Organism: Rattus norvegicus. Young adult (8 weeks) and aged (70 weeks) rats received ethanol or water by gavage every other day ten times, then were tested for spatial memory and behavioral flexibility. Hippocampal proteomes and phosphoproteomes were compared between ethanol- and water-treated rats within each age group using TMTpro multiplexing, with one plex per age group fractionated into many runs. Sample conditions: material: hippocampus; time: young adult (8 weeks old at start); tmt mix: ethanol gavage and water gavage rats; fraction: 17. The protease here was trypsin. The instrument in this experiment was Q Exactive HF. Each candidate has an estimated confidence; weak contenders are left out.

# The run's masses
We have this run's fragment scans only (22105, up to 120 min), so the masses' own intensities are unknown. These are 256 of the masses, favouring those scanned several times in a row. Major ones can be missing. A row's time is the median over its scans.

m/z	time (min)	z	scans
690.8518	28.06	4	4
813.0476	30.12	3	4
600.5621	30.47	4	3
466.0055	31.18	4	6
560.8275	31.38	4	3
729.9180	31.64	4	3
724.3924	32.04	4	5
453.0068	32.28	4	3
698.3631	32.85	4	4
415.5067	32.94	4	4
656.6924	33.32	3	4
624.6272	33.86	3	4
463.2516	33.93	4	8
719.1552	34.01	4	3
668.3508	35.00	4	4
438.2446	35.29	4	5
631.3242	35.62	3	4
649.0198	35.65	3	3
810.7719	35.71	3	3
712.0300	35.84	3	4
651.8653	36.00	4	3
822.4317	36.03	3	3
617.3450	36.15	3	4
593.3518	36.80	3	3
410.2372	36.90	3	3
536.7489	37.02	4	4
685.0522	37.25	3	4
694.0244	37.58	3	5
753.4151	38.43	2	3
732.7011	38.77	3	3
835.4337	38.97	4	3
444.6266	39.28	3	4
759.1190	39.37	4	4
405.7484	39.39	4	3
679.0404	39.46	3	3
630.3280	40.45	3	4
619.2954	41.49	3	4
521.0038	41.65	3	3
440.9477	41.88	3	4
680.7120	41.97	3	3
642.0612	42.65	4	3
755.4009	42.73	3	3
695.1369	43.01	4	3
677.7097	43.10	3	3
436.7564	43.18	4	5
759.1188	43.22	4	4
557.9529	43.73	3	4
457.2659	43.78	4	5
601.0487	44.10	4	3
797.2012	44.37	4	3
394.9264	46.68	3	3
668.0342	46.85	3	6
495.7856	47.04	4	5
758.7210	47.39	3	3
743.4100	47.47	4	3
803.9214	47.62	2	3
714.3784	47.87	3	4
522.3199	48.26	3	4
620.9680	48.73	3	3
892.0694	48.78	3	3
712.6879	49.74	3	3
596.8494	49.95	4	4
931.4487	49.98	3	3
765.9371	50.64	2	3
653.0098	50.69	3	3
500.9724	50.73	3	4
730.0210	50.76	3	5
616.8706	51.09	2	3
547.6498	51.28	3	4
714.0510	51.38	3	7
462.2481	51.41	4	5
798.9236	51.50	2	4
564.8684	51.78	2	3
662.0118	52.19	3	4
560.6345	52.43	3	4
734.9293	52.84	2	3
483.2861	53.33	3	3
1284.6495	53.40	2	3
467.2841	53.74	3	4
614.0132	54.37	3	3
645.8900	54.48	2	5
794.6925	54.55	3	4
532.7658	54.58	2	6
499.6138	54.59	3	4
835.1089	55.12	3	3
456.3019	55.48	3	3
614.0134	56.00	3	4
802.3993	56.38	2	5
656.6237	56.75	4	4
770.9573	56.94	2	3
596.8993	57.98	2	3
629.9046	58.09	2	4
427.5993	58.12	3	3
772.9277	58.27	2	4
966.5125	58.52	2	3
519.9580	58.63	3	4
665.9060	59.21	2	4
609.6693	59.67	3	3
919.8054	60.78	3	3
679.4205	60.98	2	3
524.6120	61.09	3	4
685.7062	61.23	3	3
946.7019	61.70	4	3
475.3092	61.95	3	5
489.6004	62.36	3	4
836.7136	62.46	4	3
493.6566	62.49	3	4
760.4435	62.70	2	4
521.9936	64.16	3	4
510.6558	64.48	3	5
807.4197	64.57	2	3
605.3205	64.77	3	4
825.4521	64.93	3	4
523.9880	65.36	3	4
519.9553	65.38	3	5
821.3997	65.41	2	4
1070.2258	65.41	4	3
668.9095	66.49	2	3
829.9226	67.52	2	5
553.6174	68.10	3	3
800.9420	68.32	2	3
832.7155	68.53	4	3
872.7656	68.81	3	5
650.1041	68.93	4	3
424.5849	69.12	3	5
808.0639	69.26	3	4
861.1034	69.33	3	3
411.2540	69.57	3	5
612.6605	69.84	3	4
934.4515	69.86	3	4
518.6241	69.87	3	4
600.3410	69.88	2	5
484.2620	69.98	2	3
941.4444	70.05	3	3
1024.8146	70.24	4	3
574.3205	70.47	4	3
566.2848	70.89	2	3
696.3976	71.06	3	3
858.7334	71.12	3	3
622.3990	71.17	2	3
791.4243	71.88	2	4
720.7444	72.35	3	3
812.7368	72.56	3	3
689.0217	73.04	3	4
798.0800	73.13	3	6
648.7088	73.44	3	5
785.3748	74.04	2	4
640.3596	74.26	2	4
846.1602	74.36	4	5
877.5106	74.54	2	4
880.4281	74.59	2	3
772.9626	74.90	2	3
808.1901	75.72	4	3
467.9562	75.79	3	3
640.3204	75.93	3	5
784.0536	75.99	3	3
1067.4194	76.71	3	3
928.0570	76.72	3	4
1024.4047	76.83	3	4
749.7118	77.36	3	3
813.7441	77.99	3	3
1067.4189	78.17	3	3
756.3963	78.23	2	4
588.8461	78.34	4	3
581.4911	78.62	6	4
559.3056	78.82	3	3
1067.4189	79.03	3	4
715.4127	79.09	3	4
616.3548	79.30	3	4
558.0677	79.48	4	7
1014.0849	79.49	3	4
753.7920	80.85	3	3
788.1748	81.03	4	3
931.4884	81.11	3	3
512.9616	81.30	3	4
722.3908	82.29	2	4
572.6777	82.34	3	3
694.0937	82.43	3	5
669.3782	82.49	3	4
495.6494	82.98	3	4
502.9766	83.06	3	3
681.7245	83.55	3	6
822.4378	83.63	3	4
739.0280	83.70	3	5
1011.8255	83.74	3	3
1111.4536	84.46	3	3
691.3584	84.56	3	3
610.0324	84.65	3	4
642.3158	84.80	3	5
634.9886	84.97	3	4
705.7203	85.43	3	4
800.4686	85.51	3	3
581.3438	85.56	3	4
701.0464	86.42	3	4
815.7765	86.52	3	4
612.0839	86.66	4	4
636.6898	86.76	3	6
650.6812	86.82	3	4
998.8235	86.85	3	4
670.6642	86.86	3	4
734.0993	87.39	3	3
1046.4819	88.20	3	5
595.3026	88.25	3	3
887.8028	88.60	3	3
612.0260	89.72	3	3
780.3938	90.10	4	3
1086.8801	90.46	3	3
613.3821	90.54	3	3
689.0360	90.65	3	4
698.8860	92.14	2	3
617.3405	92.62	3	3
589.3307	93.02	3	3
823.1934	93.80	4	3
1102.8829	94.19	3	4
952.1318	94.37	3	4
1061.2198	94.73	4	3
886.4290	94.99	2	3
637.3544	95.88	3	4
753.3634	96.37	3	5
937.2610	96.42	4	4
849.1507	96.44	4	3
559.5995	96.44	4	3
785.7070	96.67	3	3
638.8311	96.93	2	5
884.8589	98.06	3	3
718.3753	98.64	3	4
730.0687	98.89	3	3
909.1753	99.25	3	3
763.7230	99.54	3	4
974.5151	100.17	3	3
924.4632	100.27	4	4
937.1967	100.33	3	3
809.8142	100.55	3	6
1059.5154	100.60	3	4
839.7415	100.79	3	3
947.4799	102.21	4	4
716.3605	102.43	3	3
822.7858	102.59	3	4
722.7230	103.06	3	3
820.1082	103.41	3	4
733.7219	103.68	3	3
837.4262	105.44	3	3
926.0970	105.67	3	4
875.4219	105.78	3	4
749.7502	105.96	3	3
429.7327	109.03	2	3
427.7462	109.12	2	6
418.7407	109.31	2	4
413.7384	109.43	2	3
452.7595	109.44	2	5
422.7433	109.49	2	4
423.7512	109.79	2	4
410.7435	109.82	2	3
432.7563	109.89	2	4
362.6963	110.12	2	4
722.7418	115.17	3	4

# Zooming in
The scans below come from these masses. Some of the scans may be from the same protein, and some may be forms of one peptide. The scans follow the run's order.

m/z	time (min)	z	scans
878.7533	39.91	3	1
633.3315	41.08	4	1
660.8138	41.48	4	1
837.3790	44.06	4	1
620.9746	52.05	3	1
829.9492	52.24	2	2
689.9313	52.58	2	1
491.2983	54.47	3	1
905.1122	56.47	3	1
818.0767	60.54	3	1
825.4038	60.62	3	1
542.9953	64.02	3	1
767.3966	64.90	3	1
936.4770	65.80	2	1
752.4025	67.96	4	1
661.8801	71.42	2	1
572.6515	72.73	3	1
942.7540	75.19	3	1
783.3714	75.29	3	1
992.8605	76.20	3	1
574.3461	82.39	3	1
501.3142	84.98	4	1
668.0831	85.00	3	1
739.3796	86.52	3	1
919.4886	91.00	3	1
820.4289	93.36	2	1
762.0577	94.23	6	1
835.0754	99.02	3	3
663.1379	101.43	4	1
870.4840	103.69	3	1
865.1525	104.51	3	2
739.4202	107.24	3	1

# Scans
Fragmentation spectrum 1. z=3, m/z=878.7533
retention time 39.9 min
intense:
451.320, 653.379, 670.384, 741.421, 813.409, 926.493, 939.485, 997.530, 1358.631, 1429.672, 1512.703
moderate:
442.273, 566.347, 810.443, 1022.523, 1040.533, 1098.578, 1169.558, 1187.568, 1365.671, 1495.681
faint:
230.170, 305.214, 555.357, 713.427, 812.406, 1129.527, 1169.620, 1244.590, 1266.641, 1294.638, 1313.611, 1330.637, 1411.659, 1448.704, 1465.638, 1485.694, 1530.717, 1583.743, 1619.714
Possible peptides: unassigned

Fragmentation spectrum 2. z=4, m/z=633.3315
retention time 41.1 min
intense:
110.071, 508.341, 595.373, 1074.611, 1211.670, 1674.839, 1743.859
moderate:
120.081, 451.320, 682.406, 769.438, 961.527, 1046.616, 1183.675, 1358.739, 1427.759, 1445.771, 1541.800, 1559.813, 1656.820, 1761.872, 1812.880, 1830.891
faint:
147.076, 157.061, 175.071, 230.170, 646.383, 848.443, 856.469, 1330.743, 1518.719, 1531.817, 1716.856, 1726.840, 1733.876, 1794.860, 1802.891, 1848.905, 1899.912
Possible peptides:
* [+304.2071]-EREELIHFSNDSSSSGK[+304.2071] [99%]
From: Microtubule-associated protein (Map4, A0A8I5ZRQ1)
Fragment annotation:
110.071 imm H
120.081 imm F
147.076 internal SS-CO
157.061 internal SS-H2O
175.071 internal SS
451.320 y1
508.341 y2
595.373 y3
682.406 y4
769.438 y5
848.443 b4
856.469 y6
961.527 b5
1046.616 a6
1074.611 b6
1183.675 a7
1211.670 b7
1330.743 a8
1358.739 b8
1427.759 b9-H2O
1445.771 b9
1531.817 a10
1541.800 b10-H2O
1559.813 b10
1656.820 b11-H2O
1674.839 b11
1733.876 a12
1743.859 b12-H2O
1761.872 b12
1830.891 b13-H2O
1848.905 b13

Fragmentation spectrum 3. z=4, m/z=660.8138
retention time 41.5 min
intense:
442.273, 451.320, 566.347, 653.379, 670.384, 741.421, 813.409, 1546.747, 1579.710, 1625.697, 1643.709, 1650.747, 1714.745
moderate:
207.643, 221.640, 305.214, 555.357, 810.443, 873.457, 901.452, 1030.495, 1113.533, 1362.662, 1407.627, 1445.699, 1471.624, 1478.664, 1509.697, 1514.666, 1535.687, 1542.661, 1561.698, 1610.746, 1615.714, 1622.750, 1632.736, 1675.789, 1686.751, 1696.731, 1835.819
Possible peptides: not identified

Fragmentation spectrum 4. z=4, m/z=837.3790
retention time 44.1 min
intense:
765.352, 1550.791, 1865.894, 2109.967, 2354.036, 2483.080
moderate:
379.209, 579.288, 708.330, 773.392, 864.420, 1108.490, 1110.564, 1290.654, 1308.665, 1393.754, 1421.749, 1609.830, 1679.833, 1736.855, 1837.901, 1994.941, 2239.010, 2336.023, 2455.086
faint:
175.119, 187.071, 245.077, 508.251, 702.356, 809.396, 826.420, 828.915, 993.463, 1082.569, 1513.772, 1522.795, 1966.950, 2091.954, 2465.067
Possible peptides:
* RRPGASPTGETPTIEEGEEDEDEVGEAEGFR [99%]
From: Anion exchange protein 2 (Slc4a2, P23347)
Fragment annotation:
175.119 y1
187.071 internal GE
245.077 internal ED
379.209 y3
508.251 y4
579.288 y5
708.330 y6
765.352 y7
864.420 y8
993.463 y9
1082.569 a11
1108.490 y10
1110.564 b11
1290.654 b13-H2O
1308.665 b13
1393.754 a14
1421.749 b14
1522.795 a15
1550.791 b15
1679.833 b16
1736.855 b17
1837.901 a18
1865.894 b18
1966.950 a19
1994.941 b19
2091.954 b20-H2O
2109.967 b20
2239.010 b21
2336.023 b22-H2O
2354.036 b22
2455.086 a23
2465.067 b23-H2O
2483.080 b23

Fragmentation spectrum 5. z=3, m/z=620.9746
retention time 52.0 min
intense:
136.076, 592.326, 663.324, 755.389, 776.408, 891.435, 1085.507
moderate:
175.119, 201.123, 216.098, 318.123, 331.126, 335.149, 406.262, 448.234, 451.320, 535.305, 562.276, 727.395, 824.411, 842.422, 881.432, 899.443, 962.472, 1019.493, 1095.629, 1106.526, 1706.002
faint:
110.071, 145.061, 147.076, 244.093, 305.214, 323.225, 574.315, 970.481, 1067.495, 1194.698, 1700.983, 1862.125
Possible peptides:
* [+304.2071]-TEGYSGADITNIC[+57.0215]R [99%]
From: Katanin p60 ATPase-containing subunit A-like 1 (Katnal1, Q5XIK7)
Fragment annotation:
136.076 imm Y
145.061 internal SG
175.119 y1
216.098 internal TN
244.093 internal GAD
305.214 tag ion
318.123 y2-NH3
331.126 internal SGAD
335.149 y2
406.262 b1
448.234 y3
535.305 b2
562.276 y4
574.315 b3-H2O
592.326 b3
663.324 y5
727.395 a4
755.389 b4
776.408 y6
824.411 b5-H2O
842.422 b5
881.432 b6-H2O
891.435 y7
899.443 b6
962.472 y8
970.481 b7
1019.493 y9
1067.495 b8-H2O
1085.507 b8
1106.526 y10

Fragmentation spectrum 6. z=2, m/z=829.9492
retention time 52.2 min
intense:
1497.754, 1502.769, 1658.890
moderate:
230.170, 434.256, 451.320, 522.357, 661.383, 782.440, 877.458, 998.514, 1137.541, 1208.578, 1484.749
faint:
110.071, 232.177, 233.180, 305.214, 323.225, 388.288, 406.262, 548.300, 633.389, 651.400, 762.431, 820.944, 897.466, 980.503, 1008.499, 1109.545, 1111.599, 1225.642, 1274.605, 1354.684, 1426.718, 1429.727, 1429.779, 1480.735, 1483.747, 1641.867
Possible peptides:
* [+304.2071]-ENLTDMEAK[+304.2071] [99%]
From: CAP-Gly domain-containing linker protein 1 (Clip1, Q9JK25)
Fragment annotation:
305.214 tag ion
406.262 a1
434.256 b1
451.320 y1
522.357 y2
548.300 b2
633.389 a3
651.400 y3
661.383 b3
762.431 b4
782.440 y4
820.944 prec-H2O++
877.458 b5
897.466 y5
980.503 y6-H2O
998.514 y6
1008.499 b6
1109.545 a7
1111.599 y7
1137.541 b7
1208.578 b8
1225.642 y8
1658.890 prec

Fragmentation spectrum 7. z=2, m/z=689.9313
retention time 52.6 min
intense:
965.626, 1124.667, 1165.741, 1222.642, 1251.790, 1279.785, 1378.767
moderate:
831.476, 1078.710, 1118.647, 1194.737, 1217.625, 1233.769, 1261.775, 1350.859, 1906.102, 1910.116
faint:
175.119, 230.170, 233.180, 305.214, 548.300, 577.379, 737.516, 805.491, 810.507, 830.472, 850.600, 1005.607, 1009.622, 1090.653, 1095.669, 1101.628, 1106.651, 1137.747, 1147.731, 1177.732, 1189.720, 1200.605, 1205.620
Possible peptides:
* [+304.2071]-NELGLPK[+304.2071] [40%]
* [+304.2071]-NEIGLPK[+304.2071] [40%]
* something else [20%]
The sequence fits with Ile and with Leu.
From: Proto-oncogene vav (Vav1, P54100)
Fragment annotation (top candidate):
305.214 tag ion
548.300 b2
831.476 b5

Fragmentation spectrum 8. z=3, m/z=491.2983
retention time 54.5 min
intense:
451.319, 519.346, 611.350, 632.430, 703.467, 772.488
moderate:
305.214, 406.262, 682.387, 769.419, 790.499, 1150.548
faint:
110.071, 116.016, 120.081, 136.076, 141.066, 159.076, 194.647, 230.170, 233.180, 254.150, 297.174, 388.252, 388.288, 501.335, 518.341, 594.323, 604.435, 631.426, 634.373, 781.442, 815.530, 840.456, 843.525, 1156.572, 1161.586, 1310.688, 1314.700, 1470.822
Possible peptides:
* [+304.2071]-TLLASAC[+57.0215]K[+304.2071] [99%]
From: Elongator complex protein 2 (Elp2, Q496Z0)
Fragment annotation:
141.066 internal AS-H2O
159.076 internal AS
305.214 tag ion
406.262 b1
451.319 y1
501.335 b2-H2O
519.346 b2
594.323 y2-NH3
604.435 a3
611.350 y2
632.430 b3
682.387 y3
703.467 b4
769.419 y4
772.488 b5-H2O
790.499 b5
840.456 y5
843.525 b6-H2O

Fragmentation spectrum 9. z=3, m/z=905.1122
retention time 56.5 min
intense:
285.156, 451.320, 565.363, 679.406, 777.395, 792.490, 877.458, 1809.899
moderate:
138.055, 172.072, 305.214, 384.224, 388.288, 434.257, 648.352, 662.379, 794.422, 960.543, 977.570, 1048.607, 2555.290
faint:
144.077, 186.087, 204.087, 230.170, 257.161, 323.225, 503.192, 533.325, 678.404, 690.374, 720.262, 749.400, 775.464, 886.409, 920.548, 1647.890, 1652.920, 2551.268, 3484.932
Possible peptides:
* NGLVSSC[+57.0215]SVIGM[+15.9949]TNDNAGQLNNK[+304.2071] [99%]
From: Microtubule-associated protein (Map4, A0A8I5ZRQ1)
Fragment annotation:
144.077 a2
172.072 b2
186.087 internal NA
257.161 a3
285.156 b3
305.214 tag ion
384.224 b4
451.320 y1
565.363 y2
662.379 y3-NH3
679.406 y3
775.464 y4-NH3
792.490 y4
886.409 b9-H2O
920.548 y5
960.543 y6-NH3
977.570 y6
1048.607 y7
1809.899 y14

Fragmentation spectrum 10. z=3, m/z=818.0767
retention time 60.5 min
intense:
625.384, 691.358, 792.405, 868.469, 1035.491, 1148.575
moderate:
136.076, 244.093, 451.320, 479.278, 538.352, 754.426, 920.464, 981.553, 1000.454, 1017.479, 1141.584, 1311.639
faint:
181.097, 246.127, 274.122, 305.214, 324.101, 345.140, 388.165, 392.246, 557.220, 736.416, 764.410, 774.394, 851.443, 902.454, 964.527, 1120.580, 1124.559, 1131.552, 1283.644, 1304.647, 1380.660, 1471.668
Possible peptides:
* [+304.2071]-SSPDTQDLYC[+57.0215]LNESSK[+304.2071] [99%]
From: BDNF/NT-3 growth factors receptor (Ntrk2, Q63604)
Fragment annotation:
136.076 imm Y
244.093 internal QD
246.127 internal C[+57.0215]L-CO
274.122 internal C[+57.0215]L
305.214 tag ion
324.101 internal YC[+57.0215]
345.140 internal DTQ
388.165 internal C[+57.0215]LN
392.246 b1
451.320 y1
479.278 b2
538.352 y2
557.220 internal PDTQD
625.384 y3
691.358 b4
736.416 y4-H2O
754.426 y4
764.410 a5
774.394 b5-H2O
792.405 b5
851.443 y5-NH3
868.469 y5
902.454 b6-H2O
920.464 b6
964.527 y6-NH3
981.553 y6
1017.479 b7-H2O
1035.491 b7
1120.580 a8
1124.559 y7-NH3
1131.552 b8-NH3
1141.584 y7
1148.575 b8
1283.644 a9
1304.647 y8
1311.639 b9
1471.668 b10

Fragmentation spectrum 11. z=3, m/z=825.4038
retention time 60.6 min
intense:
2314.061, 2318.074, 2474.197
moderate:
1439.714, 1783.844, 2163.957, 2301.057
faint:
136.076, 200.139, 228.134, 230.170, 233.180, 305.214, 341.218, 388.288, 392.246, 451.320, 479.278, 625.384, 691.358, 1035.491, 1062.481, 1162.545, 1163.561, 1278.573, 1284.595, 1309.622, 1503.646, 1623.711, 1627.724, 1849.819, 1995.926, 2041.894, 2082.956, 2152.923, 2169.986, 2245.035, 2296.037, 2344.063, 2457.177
Possible peptides: unknown

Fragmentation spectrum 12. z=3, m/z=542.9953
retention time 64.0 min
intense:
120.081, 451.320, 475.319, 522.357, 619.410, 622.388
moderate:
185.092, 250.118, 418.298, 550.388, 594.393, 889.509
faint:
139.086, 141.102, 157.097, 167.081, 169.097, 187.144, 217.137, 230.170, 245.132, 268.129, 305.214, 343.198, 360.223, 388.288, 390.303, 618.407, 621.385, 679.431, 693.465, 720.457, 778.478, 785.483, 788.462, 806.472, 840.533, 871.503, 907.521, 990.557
Possible peptides:
* [+304.2071]-IGFPSTTPAK[+304.2071] [99%]
From: CAP-Gly domain-containing linker protein 1 (Clip1, Q9JK25)
Fragment annotation:
120.081 imm F
141.102 internal PA-CO
157.097 internal PS-CO
167.081 internal PS-H2O
169.097 internal PA
185.092 internal PS
305.214 tag ion
390.303 a1
418.298 b1
451.320 y1
475.319 b2
522.357 y2
594.393 a3
619.410 y3
622.388 b3
720.457 y4
778.478 a5
788.462 b5-H2O
806.472 b5
889.509 b6-H2O
907.521 b6
990.557 b7-H2O

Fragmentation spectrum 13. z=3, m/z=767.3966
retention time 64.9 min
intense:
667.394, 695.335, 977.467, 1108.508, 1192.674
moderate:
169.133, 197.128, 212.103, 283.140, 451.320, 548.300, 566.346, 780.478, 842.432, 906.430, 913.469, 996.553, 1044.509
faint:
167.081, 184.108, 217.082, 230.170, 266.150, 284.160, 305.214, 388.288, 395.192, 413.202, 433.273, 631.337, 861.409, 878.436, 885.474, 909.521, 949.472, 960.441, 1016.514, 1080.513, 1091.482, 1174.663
Possible peptides:
* [+304.2071]-QDM[+15.9949]PNAMPVSELTDK[+304.2071] [99%]
From: ADP-ribosylation factor 5 (Arf5, P84083)
Fragment annotation:
169.133 internal PV-CO
184.108 internal PN-CO
197.128 internal PV
212.103 internal PN
217.082 internal SE
266.150 internal PVS-H2O
283.140 internal PNA
284.160 internal PVS
305.214 tag ion
413.202 internal PVSE
433.273 b1
451.320 y1
548.300 b2
566.346 y2
631.337 b3-CH4SO
667.394 y3
695.335 b3
780.478 y4
842.432 b5-CH4SO
878.436 a5
906.430 b5
909.521 y5
913.469 b6-CH4SO
949.472 a6
960.441 b6-NH3
977.467 b6
996.553 y6
1044.509 b7-CH4SO
1080.513 a7
1091.482 b7-NH3
1108.508 b7
1174.663 y8-H2O
1192.674 y8

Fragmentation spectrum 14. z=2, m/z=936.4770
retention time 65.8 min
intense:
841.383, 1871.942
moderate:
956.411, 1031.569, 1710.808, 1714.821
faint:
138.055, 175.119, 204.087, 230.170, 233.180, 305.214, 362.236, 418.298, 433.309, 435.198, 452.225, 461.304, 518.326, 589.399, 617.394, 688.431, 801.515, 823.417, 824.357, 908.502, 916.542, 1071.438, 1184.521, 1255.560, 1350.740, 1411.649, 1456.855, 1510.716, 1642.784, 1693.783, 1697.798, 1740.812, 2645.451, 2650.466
Possible peptides:
* [+304.2071]-GVGVALDDPYENYR [99%]
From: Calcium homeostasis endoplasmic reticulum protein (Cherp, D3ZAX5)
Fragment annotation:
175.119 y1
305.214 tag ion
362.236 b1
433.309 a2
435.198 y3-NH3
452.225 y3
461.304 b2
518.326 b3
589.399 a4
617.394 b4
688.431 b5
801.515 b6
824.357 y6-NH3
841.383 y6
916.542 b7
956.411 y7
1031.569 b8
1071.438 y8
1184.521 y9
1255.560 y10
1411.649 y12
1510.716 y13
1871.942 prec

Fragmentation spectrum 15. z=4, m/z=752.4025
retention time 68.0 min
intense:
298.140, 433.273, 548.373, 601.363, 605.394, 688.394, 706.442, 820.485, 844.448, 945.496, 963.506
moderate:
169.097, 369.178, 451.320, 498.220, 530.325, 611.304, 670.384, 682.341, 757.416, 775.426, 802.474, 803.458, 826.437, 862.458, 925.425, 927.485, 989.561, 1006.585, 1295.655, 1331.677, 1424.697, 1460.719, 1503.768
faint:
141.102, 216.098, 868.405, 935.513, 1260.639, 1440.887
Possible peptides:
* [+304.2071]-GAPASSSTPAEAELAGEGISVNTGPK[+304.2071] [99%]
From: Phosducin-like protein (Pdcl, Q63737)
Fragment annotation:
141.102 internal AP-CO
169.097 internal AP
216.098 internal NT
298.140 internal PAE
369.178 internal PAEA
433.273 b2
451.320 y1
498.220 internal PAEAE
530.325 b3
548.373 y2
601.363 b4
605.394 y3
611.304 internal PAEAEL
670.384 b5-H2O
688.394 b5
706.442 y4
757.416 b6-H2O
775.426 b6
802.474 y5-H2O
803.458 y5-NH3
820.485 y5
844.448 b7-H2O
862.458 b7
935.513 a8
945.496 b8-H2O
963.506 b8
989.561 y7-NH3
1006.585 y7
1260.639 b11
1331.677 b12
1460.719 b13

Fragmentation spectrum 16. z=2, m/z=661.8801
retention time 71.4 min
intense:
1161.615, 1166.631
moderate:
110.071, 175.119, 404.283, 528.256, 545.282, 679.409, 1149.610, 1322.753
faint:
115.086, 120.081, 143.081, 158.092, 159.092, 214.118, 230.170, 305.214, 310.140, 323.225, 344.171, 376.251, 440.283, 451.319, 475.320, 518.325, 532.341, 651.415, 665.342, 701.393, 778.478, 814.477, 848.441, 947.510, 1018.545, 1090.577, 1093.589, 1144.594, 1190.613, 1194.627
Possible peptides:
* [+304.2071]-AVGFVPSWR [99%]
From: Ubiquitin carboxyl-terminal hydrolase 54 (Usp54, Q6IE24)
Fragment annotation:
120.081 imm F
158.092 y1-NH3
159.092 imm W
175.119 y1
305.214 tag ion
344.171 y2-NH3
376.251 b1
475.320 b2
528.256 y4-NH3
532.341 b3
545.282 y4
651.415 a4
679.409 b4
778.478 b5
848.441 y7
947.510 y8
1322.753 prec

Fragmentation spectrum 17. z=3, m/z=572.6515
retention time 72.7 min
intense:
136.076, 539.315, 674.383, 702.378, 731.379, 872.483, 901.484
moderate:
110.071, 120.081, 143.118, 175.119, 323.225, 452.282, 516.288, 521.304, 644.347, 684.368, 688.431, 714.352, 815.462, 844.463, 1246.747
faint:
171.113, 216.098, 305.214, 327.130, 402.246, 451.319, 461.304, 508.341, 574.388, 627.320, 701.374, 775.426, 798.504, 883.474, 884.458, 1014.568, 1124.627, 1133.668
Possible peptides:
* [+304.2071]-FSYIGLSQNNLR [99%]
From: RAN binding protein 9 (Ranbp9, A0A8I5Y176)
Fragment annotation:
120.081 imm F
136.076 imm Y
143.118 internal IG-CO
171.113 internal IG
175.119 y1
216.098 internal SQ
305.214 tag ion
402.246 y3
452.282 b1
516.288 y4
521.304 b2-H2O
539.315 b2
627.320 y5-NH3
644.347 y5
674.383 a3
684.368 b3-H2O
702.378 b3
714.352 y6-NH3
731.379 y6
815.462 b4
844.463 y7
872.483 b5
883.474 y8-H2O
884.458 y8-NH3
901.484 y8
1014.568 y9

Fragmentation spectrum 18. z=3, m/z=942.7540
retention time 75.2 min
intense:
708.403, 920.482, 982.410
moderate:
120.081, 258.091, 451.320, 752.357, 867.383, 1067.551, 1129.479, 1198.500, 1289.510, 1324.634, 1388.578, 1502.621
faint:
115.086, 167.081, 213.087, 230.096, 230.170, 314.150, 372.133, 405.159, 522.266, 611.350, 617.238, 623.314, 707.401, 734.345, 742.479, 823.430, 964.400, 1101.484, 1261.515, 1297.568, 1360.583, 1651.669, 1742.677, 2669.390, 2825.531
Possible peptides:
* [+304.2071]-GC[+57.0215]TEDDFC[+57.0215]VNPC[+57.0215]FPDPC[+57.0215]K[+304.2071] [99%]
From: Proton-coupled zinc antiporter SLC30A1 (Slc30a1, Q62720)
Fragment annotation:
120.081 imm F
213.087 internal PD
230.096 internal PC[+57.0215]-CO
258.091 internal PC[+57.0215]
372.133 internal NPC[+57.0215]
405.159 internal PC[+57.0215]F
451.320 y1
522.266 b2
611.350 y2
617.238 internal PC[+57.0215]FPD
623.314 b3
708.403 y3
734.345 b4-H2O
752.357 b4
823.430 y4
867.383 b5
920.482 y5
964.400 b6-H2O
982.410 b6
1067.551 y6
1101.484 a7
1129.479 b7
1261.515 a8
1289.510 b8
1324.634 y8
1360.583 a9
1388.578 b9
1502.621 b10
1742.677 b12-NH3

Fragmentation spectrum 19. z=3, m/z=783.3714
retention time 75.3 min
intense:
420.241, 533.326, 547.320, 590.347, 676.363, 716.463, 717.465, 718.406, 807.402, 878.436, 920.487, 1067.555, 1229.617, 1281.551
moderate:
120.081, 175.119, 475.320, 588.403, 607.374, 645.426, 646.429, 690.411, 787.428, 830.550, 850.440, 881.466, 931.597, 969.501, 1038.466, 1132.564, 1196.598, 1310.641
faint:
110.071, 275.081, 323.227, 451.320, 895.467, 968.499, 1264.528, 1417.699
Possible peptides:
* [+304.2071]-DIGQC[+57.0215]C[+57.0215]NEFIMEGTLTR [99%]
From: Son of sevenless homolog 1 (Drosophila) (Sos1, A6H9Q3)
Fragment annotation:
120.081 imm F
175.119 y1
275.081 internal C[+57.0215]N
420.241 b1
533.326 b2
547.320 y5
590.347 b3
676.363 y6
690.411 a4
718.406 b4
807.402 y7
850.440 a5
878.436 b5
920.487 y8
1038.466 b6
1067.555 y9
1196.598 y10
1264.528 b8-NH3
1281.551 b8
1310.641 y11

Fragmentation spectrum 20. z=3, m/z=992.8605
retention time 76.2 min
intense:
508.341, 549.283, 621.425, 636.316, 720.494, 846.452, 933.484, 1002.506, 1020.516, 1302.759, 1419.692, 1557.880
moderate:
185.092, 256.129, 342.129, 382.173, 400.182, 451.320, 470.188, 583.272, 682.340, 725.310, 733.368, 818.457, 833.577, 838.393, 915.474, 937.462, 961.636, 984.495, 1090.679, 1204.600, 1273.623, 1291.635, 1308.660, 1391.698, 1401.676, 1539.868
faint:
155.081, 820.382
Possible peptides:
* [+304.2071]-EDSPLSSPSSQPGTPDEQLVLGK[+304.2071] [99%]
From: Ermin (Ermn, Q5RJL0)
Fragment annotation:
155.081 internal PG
185.092 internal SP
256.129 internal PGT
342.129 internal PDE
400.182 internal PSSQ
451.320 y1
470.188 internal PDEQ
508.341 y2
549.283 b2
583.272 internal PDEQL
621.425 y3
636.316 b3
682.340 internal PDEQLV
720.494 y4
733.368 b4
818.457 a5
833.577 y5
846.452 b5
915.474 b6-H2O
933.484 b6
961.636 y6
1002.506 b7-H2O
1020.516 b7
1090.679 y7
1204.600 b9
1273.623 b10-H2O
1291.635 b10
1302.759 y9
1391.698 a11
1401.676 b11-H2O
1419.692 b11
1539.868 y12-H2O
1557.880 y12

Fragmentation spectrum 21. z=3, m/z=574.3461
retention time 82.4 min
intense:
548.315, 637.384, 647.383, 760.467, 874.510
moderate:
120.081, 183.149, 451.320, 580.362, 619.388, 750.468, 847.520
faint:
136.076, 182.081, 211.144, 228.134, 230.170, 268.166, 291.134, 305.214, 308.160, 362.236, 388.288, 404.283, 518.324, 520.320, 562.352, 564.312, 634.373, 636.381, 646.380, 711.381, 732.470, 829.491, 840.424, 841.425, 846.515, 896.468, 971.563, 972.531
Possible peptides:
* [+304.2071]-GWVINPLGEK[+304.2071] [99%]
From: Anion exchange protein 2 (Slc4a2, P23347)
Fragment annotation:
183.149 internal PL-CO
211.144 internal PL
228.134 internal IN
268.166 internal PLG
305.214 tag ion
362.236 b1
451.320 y1
520.320 a2
548.315 b2
562.352 y2-H2O
580.362 y2
619.388 a3
637.384 y3
647.383 b3
732.470 a4
750.468 y4
760.467 b4
846.515 a5
847.520 y5
874.510 b5
971.563 b6

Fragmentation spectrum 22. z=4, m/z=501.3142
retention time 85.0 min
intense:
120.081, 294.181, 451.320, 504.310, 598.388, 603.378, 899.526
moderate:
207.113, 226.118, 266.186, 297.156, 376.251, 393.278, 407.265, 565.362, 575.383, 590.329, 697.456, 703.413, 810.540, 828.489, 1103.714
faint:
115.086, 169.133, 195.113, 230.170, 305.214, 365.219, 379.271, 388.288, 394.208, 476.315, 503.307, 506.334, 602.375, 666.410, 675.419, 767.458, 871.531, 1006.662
Possible peptides:
* [+304.2071]-AQVPQAPPVLVFK[+304.2071] [99%]
From: Aspartate aminotransferase, cytoplasmic (Got1, P13221)
Fragment annotation:
120.081 imm F
195.113 internal PP
226.118 internal PQ
294.181 internal PPV
297.156 internal PQA
305.214 tag ion
365.219 internal APPV
376.251 b1
394.208 internal PQAP
407.265 internal PPVL
451.320 y1
476.315 a2
504.310 b2
506.334 internal PPVLV
575.383 a3
590.329 internal PQAPPV
598.388 y2
603.378 b3
697.456 y3
810.540 y4
828.489 b5
871.531 a6
899.526 b6
1006.662 y6
1103.714 y7

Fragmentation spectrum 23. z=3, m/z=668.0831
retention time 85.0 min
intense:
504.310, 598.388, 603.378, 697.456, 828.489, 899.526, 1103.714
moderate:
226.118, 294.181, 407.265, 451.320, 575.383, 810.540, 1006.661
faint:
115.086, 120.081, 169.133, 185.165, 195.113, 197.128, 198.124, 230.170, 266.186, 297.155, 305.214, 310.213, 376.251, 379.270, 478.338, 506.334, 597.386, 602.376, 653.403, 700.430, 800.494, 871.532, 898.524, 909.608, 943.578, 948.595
Same neutral mass as scan 22, in a different charge state and at about the same time. Recurring here: that scan's b5, b6, y1, y2, y3, y4, y6 and y7.
Possible peptides:
* [+304.2071]-AQVPQAPPVLVFK[+304.2071] [99%]
From: Aspartate aminotransferase, cytoplasmic (Got1, P13221)
Fragment annotation:
120.081 imm F
169.133 internal VP-CO
195.113 internal PP
197.128 internal VP
198.124 internal PQ-CO
226.118 internal PQ
294.181 internal PPV
297.155 internal PQA
305.214 tag ion
310.213 internal PVL
376.251 b1
407.265 internal PPVL
451.320 y1
504.310 b2
506.334 internal PPVLV
575.383 a3
598.388 y2
603.378 b3
653.403 internal PPVLVF
697.456 y3
700.430 b4
800.494 a5
810.540 y4
828.489 b5
871.532 a6
899.526 b6
909.608 y5
1006.661 y6
1103.714 y7

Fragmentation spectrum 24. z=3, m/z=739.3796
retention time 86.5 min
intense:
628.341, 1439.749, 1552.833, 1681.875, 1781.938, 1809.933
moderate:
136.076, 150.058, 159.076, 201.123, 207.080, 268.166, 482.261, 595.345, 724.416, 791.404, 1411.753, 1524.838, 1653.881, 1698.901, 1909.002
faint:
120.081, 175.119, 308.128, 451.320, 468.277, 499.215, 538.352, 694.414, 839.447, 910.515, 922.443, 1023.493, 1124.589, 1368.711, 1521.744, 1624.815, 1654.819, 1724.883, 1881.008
Possible peptides:
* [+304.2071]-YLEEERPFAIEQVTGM [99%]
From: Heat shock 70 kDa protein 4L (Hspa4l, F7F2F3)
Fragment annotation:
120.081 imm F
136.076 imm Y
150.058 y1
159.076 internal TG
201.123 internal VT
207.080 y2
308.128 y3
468.277 b1
839.447 b4
1124.589 b6
1368.711 b8
1411.753 a9
1439.749 b9
1524.838 a10
1552.833 b10
1653.881 a11
1681.875 b11
1781.938 a12
1809.933 b12
1881.008 a13
1909.002 b13

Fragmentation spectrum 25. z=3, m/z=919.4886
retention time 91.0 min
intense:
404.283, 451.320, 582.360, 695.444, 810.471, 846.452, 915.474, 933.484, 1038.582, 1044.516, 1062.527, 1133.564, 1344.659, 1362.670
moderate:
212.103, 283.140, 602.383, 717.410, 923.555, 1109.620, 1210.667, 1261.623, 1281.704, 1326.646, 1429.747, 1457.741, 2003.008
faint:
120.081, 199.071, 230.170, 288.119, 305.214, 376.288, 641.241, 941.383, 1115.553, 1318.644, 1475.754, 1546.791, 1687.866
Possible peptides:
* [+304.2071]-VPTDESEAQTLATADLDLMK[+304.2071] [99%]
From: Anion exchange protein 2 (Slc4a2, P23347)
Fragment annotation:
288.119 internal SEA
305.214 tag ion
376.288 a1
404.283 b1
451.320 y1
582.360 y2
602.383 b3
695.444 y3
717.410 b4
810.471 y4
846.452 b5
915.474 b6-H2O
923.555 y5
933.484 b6
1038.582 y6
1044.516 b7-H2O
1062.527 b7
1109.620 y7
1115.553 b8-H2O
1133.564 b8
1210.667 y8
1261.623 b9
1281.704 y9
1344.659 b10-H2O
1362.670 b10
1457.741 b11-H2O
1475.754 b11
1546.791 b12

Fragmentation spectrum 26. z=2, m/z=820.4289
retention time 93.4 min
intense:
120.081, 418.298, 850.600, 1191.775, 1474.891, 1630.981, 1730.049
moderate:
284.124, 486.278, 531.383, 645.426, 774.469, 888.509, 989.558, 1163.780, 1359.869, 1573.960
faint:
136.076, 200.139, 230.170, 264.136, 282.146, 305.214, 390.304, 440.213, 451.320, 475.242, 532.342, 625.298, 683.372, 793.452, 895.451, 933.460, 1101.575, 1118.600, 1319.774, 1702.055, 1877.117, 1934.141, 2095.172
Possible peptides:
* [+304.2071]-ILNENTEENLF [99%]
From: Ermin (Ermn, Q5RJL0)
Fragment annotation:
120.081 imm F
305.214 tag ion
390.304 a1
418.298 b1
531.383 b2
645.426 b3
774.469 b4
888.509 b5
989.558 b6
1101.575 b7-NH3
1118.600 b7

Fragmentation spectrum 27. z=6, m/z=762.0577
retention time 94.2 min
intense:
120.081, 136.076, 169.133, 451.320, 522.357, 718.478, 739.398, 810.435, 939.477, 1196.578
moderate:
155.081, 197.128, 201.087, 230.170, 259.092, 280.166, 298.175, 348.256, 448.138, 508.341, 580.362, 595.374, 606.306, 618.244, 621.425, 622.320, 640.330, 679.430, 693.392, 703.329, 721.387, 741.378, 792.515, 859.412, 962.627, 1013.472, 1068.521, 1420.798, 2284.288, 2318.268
Possible peptides:
* [+304.2071]-SM[+15.9949]TVAEEQPAGC[+57.0215]GLSAGELPGLSASEVPTPVTFEEPVAK[+304.2071] [90%]
From: Microtubule-associated protein (Map4, A0A8I5ZRQ1)
Fragment annotation:
120.081 imm F
155.081 internal PG
169.133 internal VP-CO
197.128 internal VP
201.087 internal AE
259.092 internal EE
280.166 internal VPT-H2O
298.175 internal VPT
451.320 y1
522.357 y2
621.425 y3
622.320 b3-H2O
640.330 b3
703.329 internal PVTFEE
718.478 y4
721.387 b4-H2O
739.398 b4
810.435 b5
939.477 b6
1068.521 b7
1196.578 b8
1420.798 y10

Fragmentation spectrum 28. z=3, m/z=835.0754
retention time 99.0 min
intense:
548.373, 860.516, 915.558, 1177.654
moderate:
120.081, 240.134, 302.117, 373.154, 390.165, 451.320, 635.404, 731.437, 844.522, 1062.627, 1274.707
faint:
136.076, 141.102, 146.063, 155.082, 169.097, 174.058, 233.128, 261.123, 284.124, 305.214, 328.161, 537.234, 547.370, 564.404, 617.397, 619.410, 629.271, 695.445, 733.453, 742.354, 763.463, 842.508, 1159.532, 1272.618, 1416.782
Possible peptides:
* [+42.0106]-MQAQQLPYEFFSEENAPK[+304.2071] [99%]
From: Son of sevenless homolog 1 (Drosophila) (Sos1, A6H9Q3)
Fragment annotation:
120.081 imm F
136.076 imm Y
146.063 a1
174.058 b1
302.117 b2
305.214 tag ion
328.161 internal QAQ
373.154 b3
390.165 internal PYE
451.320 y1
537.234 internal PYEF
548.373 y2
619.410 y3
629.271 b5
733.453 y4
742.354 b6

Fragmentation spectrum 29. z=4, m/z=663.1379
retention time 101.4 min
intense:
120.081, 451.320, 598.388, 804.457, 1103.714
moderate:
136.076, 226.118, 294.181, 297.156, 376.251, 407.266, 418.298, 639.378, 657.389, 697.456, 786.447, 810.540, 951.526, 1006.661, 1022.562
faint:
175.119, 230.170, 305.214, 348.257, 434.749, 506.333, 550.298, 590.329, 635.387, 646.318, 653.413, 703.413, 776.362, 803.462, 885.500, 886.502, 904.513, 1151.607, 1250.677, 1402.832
Against scan 22, the neutral mass is about 647.29 Da heavier. Recurring here: that scan's b1, y1, y2, y3, y4, y6 and y7. Moved by the same mass: scan 22's b2 to 1151.607 (b8 here), b3 to 1250.677 (b9 here).
Possible peptides:
* [+304.2071]-APPSFFAQ[+0.9840]VPQAPPVLVFK[+304.2071] [98%]
From: Aspartate aminotransferase, cytoplasmic (Got1, P13221)
Fragment annotation:
120.081 imm F
226.118 internal PQ
294.181 internal PPV
297.156 internal PQA
305.214 tag ion
348.257 a1
376.251 b1
407.266 internal PPVL
451.320 y1
506.333 internal PPVLV
590.329 internal PQAPPV
598.388 y2
639.378 b4-H2O
657.389 b4
697.456 y3
786.447 b5-H2O
804.457 b5
810.540 y4
951.526 b6
1006.661 y6
1022.562 b7
1103.714 y7
1151.607 b8
1250.677 b9

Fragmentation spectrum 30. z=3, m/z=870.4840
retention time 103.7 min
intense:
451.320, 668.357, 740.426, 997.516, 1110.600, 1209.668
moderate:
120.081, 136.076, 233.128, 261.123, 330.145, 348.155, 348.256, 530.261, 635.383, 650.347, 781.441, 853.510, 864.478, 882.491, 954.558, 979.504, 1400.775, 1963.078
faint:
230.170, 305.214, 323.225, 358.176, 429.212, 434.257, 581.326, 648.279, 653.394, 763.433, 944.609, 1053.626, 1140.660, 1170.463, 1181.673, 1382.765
Possible peptides:
* [+304.2071]-EFSITDLVPYSVTLSW[+15.9949]K[+304.2071] [90%]
From: Heat shock 70 kDa protein 4L (Hspa4l, F7F2F3)
Fragment annotation:
120.081 imm F
136.076 imm Y
233.128 internal PY-CO
261.123 internal PY
305.214 tag ion
330.145 internal PYS-H2O
348.155 internal PYS
434.257 b1
451.320 y1
581.326 b2
635.383 y2-H2O
650.347 b3-H2O
653.394 y2
668.357 b3
740.426 y3
763.433 b4-H2O
781.441 b4
853.510 y4
864.478 y12++
882.491 b5
954.558 y5
979.504 b6-H2O
997.516 b6
1053.626 y6
1110.600 b7
1140.660 y7
1181.673 a8
1209.668 b8
1382.765 y9-H2O
1400.775 y9

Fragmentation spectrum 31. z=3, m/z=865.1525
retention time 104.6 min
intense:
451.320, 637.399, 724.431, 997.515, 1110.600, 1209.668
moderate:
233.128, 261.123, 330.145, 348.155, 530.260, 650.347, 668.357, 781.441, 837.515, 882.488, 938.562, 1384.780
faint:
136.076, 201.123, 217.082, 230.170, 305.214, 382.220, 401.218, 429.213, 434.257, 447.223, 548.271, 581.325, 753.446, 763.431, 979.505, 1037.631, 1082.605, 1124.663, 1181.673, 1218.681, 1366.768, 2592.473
Relative to scan 30, the neutral mass is about 15.99 Da lighter. Recurring here: scan 30's b2, b3, b4, b5, b6, b7, b8 and y1. Shifted by that mass: scan 30's y2 to 637.399, y3 to 724.431, y4 to 837.515, y5 to 938.562, y6 to 1037.631.
Possible peptides:
* [+304.2071]-EFSITDLVPYSVTLSWK[+304.2071] [99%]
From: Heat shock 70 kDa protein 4L (Hspa4l, F7F2F3)
Fragment annotation:
136.076 imm Y
201.123 internal SI
217.082 internal TD
233.128 internal PY-CO
261.123 internal PY
305.214 tag ion
330.145 internal PYS-H2O
348.155 internal PYS
434.257 b1
447.223 internal VPYS
451.320 y1
548.271 internal PYSVT
581.325 b2
637.399 y2
650.347 b3-H2O
668.357 b3
724.431 y3
753.446 a4
763.431 b4-H2O
781.441 b4
837.515 y4
882.488 b5
938.562 y5
979.505 b6-H2O
997.515 b6
1037.631 y6
1082.605 a7
1110.600 b7
1124.663 y7
1181.673 a8
1209.668 b8
1366.768 y9-H2O
1384.780 y9

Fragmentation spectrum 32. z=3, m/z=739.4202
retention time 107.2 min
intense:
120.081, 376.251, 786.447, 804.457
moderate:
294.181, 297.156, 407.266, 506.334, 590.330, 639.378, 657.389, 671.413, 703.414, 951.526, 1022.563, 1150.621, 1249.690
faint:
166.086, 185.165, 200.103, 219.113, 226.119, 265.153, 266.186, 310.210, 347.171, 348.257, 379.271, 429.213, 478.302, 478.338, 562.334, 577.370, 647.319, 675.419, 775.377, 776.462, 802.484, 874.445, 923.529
Relative to scan 29, the neutral mass is about 433.28 Da lighter. The peaks in common include scan 29's b1, b4, b5, b6 and b7.
Possible peptides:
* [+304.2071]-APPSFFAQVPQAPPVLVF [99%]
From: Aspartate aminotransferase, cytoplasmic (Got1, P13221)
Fragment annotation:
120.081 imm F
166.086 y1
200.103 internal AQ
219.113 internal FA
226.119 internal PQ
265.153 y2
294.181 internal PPV
297.156 internal PQA
310.210 internal PVL
347.171 internal FAQ
348.257 a1
376.251 b1
407.266 internal PPVL
429.213 internal PPSF
506.334 internal PPVLV
590.330 internal PQAPPV
639.378 b4-H2O
647.319 internal PPSFFA
657.389 b4
671.413 y6
776.462 a5
786.447 b5-H2O
804.457 b5
923.529 a6
951.526 b6
1022.563 b7
1150.621 b8
1249.690 b9

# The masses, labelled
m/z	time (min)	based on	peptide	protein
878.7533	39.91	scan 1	unknown	-
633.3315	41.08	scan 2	[+304.2071]-EREELIHFSNDSSSSGK[+304.2071]	Map4
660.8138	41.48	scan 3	unknown	-
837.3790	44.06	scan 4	RRPGASPTGETPTIEEGEEDEDEVGEAEGFR	Slc4a2
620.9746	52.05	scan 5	[+304.2071]-TEGYSGADITNIC[+57.0215]R	Katnal1
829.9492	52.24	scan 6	[+304.2071]-ENLTDMEAK[+304.2071]	Clip1
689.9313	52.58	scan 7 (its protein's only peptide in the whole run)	[+304.2071]-NELGLPK[+304.2071] (I or L uncertain)	Vav1 (rests on one peptide)
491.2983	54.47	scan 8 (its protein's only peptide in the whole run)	[+304.2071]-TLLASAC[+57.0215]K[+304.2071]	Elp2 (rests on one peptide)
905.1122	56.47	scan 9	NGLVSSC[+57.0215]SVIGM[+15.9949]TNDNAGQLNNK[+304.2071]	Map4
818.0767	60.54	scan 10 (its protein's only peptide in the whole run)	[+304.2071]-SSPDTQDLYC[+57.0215]LNESSK[+304.2071]	Ntrk2 (rests on one peptide)
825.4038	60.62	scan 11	unknown	-
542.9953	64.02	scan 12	[+304.2071]-IGFPSTTPAK[+304.2071]	Clip1
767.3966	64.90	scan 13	[+304.2071]-QDM[+15.9949]PNAMPVSELTDK[+304.2071]	Arf5
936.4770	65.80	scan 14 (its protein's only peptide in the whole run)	[+304.2071]-GVGVALDDPYENYR	Cherp (rests on one peptide)
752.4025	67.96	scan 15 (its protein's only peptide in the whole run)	[+304.2071]-GAPASSSTPAEAELAGEGISVNTGPK[+304.2071]	Pdcl (rests on one peptide)
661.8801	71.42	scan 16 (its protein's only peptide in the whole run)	[+304.2071]-AVGFVPSWR	Usp54 (rests on one peptide)
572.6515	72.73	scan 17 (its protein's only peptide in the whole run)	[+304.2071]-FSYIGLSQNNLR	Ranbp9 (rests on one peptide)
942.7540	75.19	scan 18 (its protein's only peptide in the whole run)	[+304.2071]-GC[+57.0215]TEDDFC[+57.0215]VNPC[+57.0215]FPDPC[+57.0215]K[+304.2071]	Slc30a1 (rests on one peptide)
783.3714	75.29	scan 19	[+304.2071]-DIGQC[+57.0215]C[+57.0215]NEFIMEGTLTR	Sos1
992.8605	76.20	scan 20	[+304.2071]-EDSPLSSPSSQPGTPDEQLVLGK[+304.2071]	Ermn
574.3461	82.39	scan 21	[+304.2071]-GWVINPLGEK[+304.2071]	Slc4a2
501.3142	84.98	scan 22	[+304.2071]-AQVPQAPPVLVFK[+304.2071]	Got1
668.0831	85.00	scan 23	[+304.2071]-AQVPQAPPVLVFK[+304.2071]	Got1
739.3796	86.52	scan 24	[+304.2071]-YLEEERPFAIEQVTGM	Hspa4l
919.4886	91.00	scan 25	[+304.2071]-VPTDESEAQTLATADLDLMK[+304.2071]	Slc4a2
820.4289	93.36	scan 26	[+304.2071]-ILNENTEENLF	Ermn
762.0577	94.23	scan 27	[+304.2071]-SM[+15.9949]TVAEEQPAGC[+57.0215]GLSAGELPGLSASEVPTPVTFEEPVAK[+304.2071]	Map4
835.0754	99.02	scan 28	[+42.0106]-MQAQQLPYEFFSEENAPK[+304.2071]	Sos1
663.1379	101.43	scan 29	[+304.2071]-APPSFFAQ[+0.9840]VPQAPPVLVFK[+304.2071]	Got1
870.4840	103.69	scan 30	[+304.2071]-EFSITDLVPYSVTLSW[+15.9949]K[+304.2071]	Hspa4l
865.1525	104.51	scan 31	[+304.2071]-EFSITDLVPYSVTLSWK[+304.2071]	Hspa4l
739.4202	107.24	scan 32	[+304.2071]-APPSFFAQVPQAPPVLVF	Got1

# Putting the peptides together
- Scans 2, 9 and 27: 3 peptides of Microtubule-associated protein (Map4, A0A8I5ZRQ1). These scans cover residues 208-230 and 358-413 of its 904 residues.
- Scans 4, 21 and 25: 3 peptides of Anion exchange protein 2 (Slc4a2, P23347). These scans cover residues 108-138, 252-271 and 970-979 of its 1234 residues.
- Scans 6 and 12: 2 peptides of CAP-Gly domain-containing linker protein 1 (Clip1, Q9JK25). These scans cover residues 280-289 and 773-781 of its 1320 residues.
- Scans 19 and 28: 2 peptides of Son of sevenless homolog 1 (Drosophila) (Sos1, A6H9Q3). These scans cover residues 1-18 and 436-452 of its 1319 residues.
- Scans 20 and 26: 2 peptides of Ermin (Ermn, Q5RJL0). These scans cover residues 77-87 and 222-244 of its 282 residues.
- Scans 22, 23, 29 and 32: 3 peptides of Aspartate aminotransferase, cytoplasmic (Got1, P13221). These scans cover residues 2-20 of its 413 residues.
- Scans 24, 30 and 31: 2 peptides of Heat shock 70 kDa protein 4L (Hspa4l, F7F2F3). These scans cover residues 284-299 and 570-586 of its 1017 residues.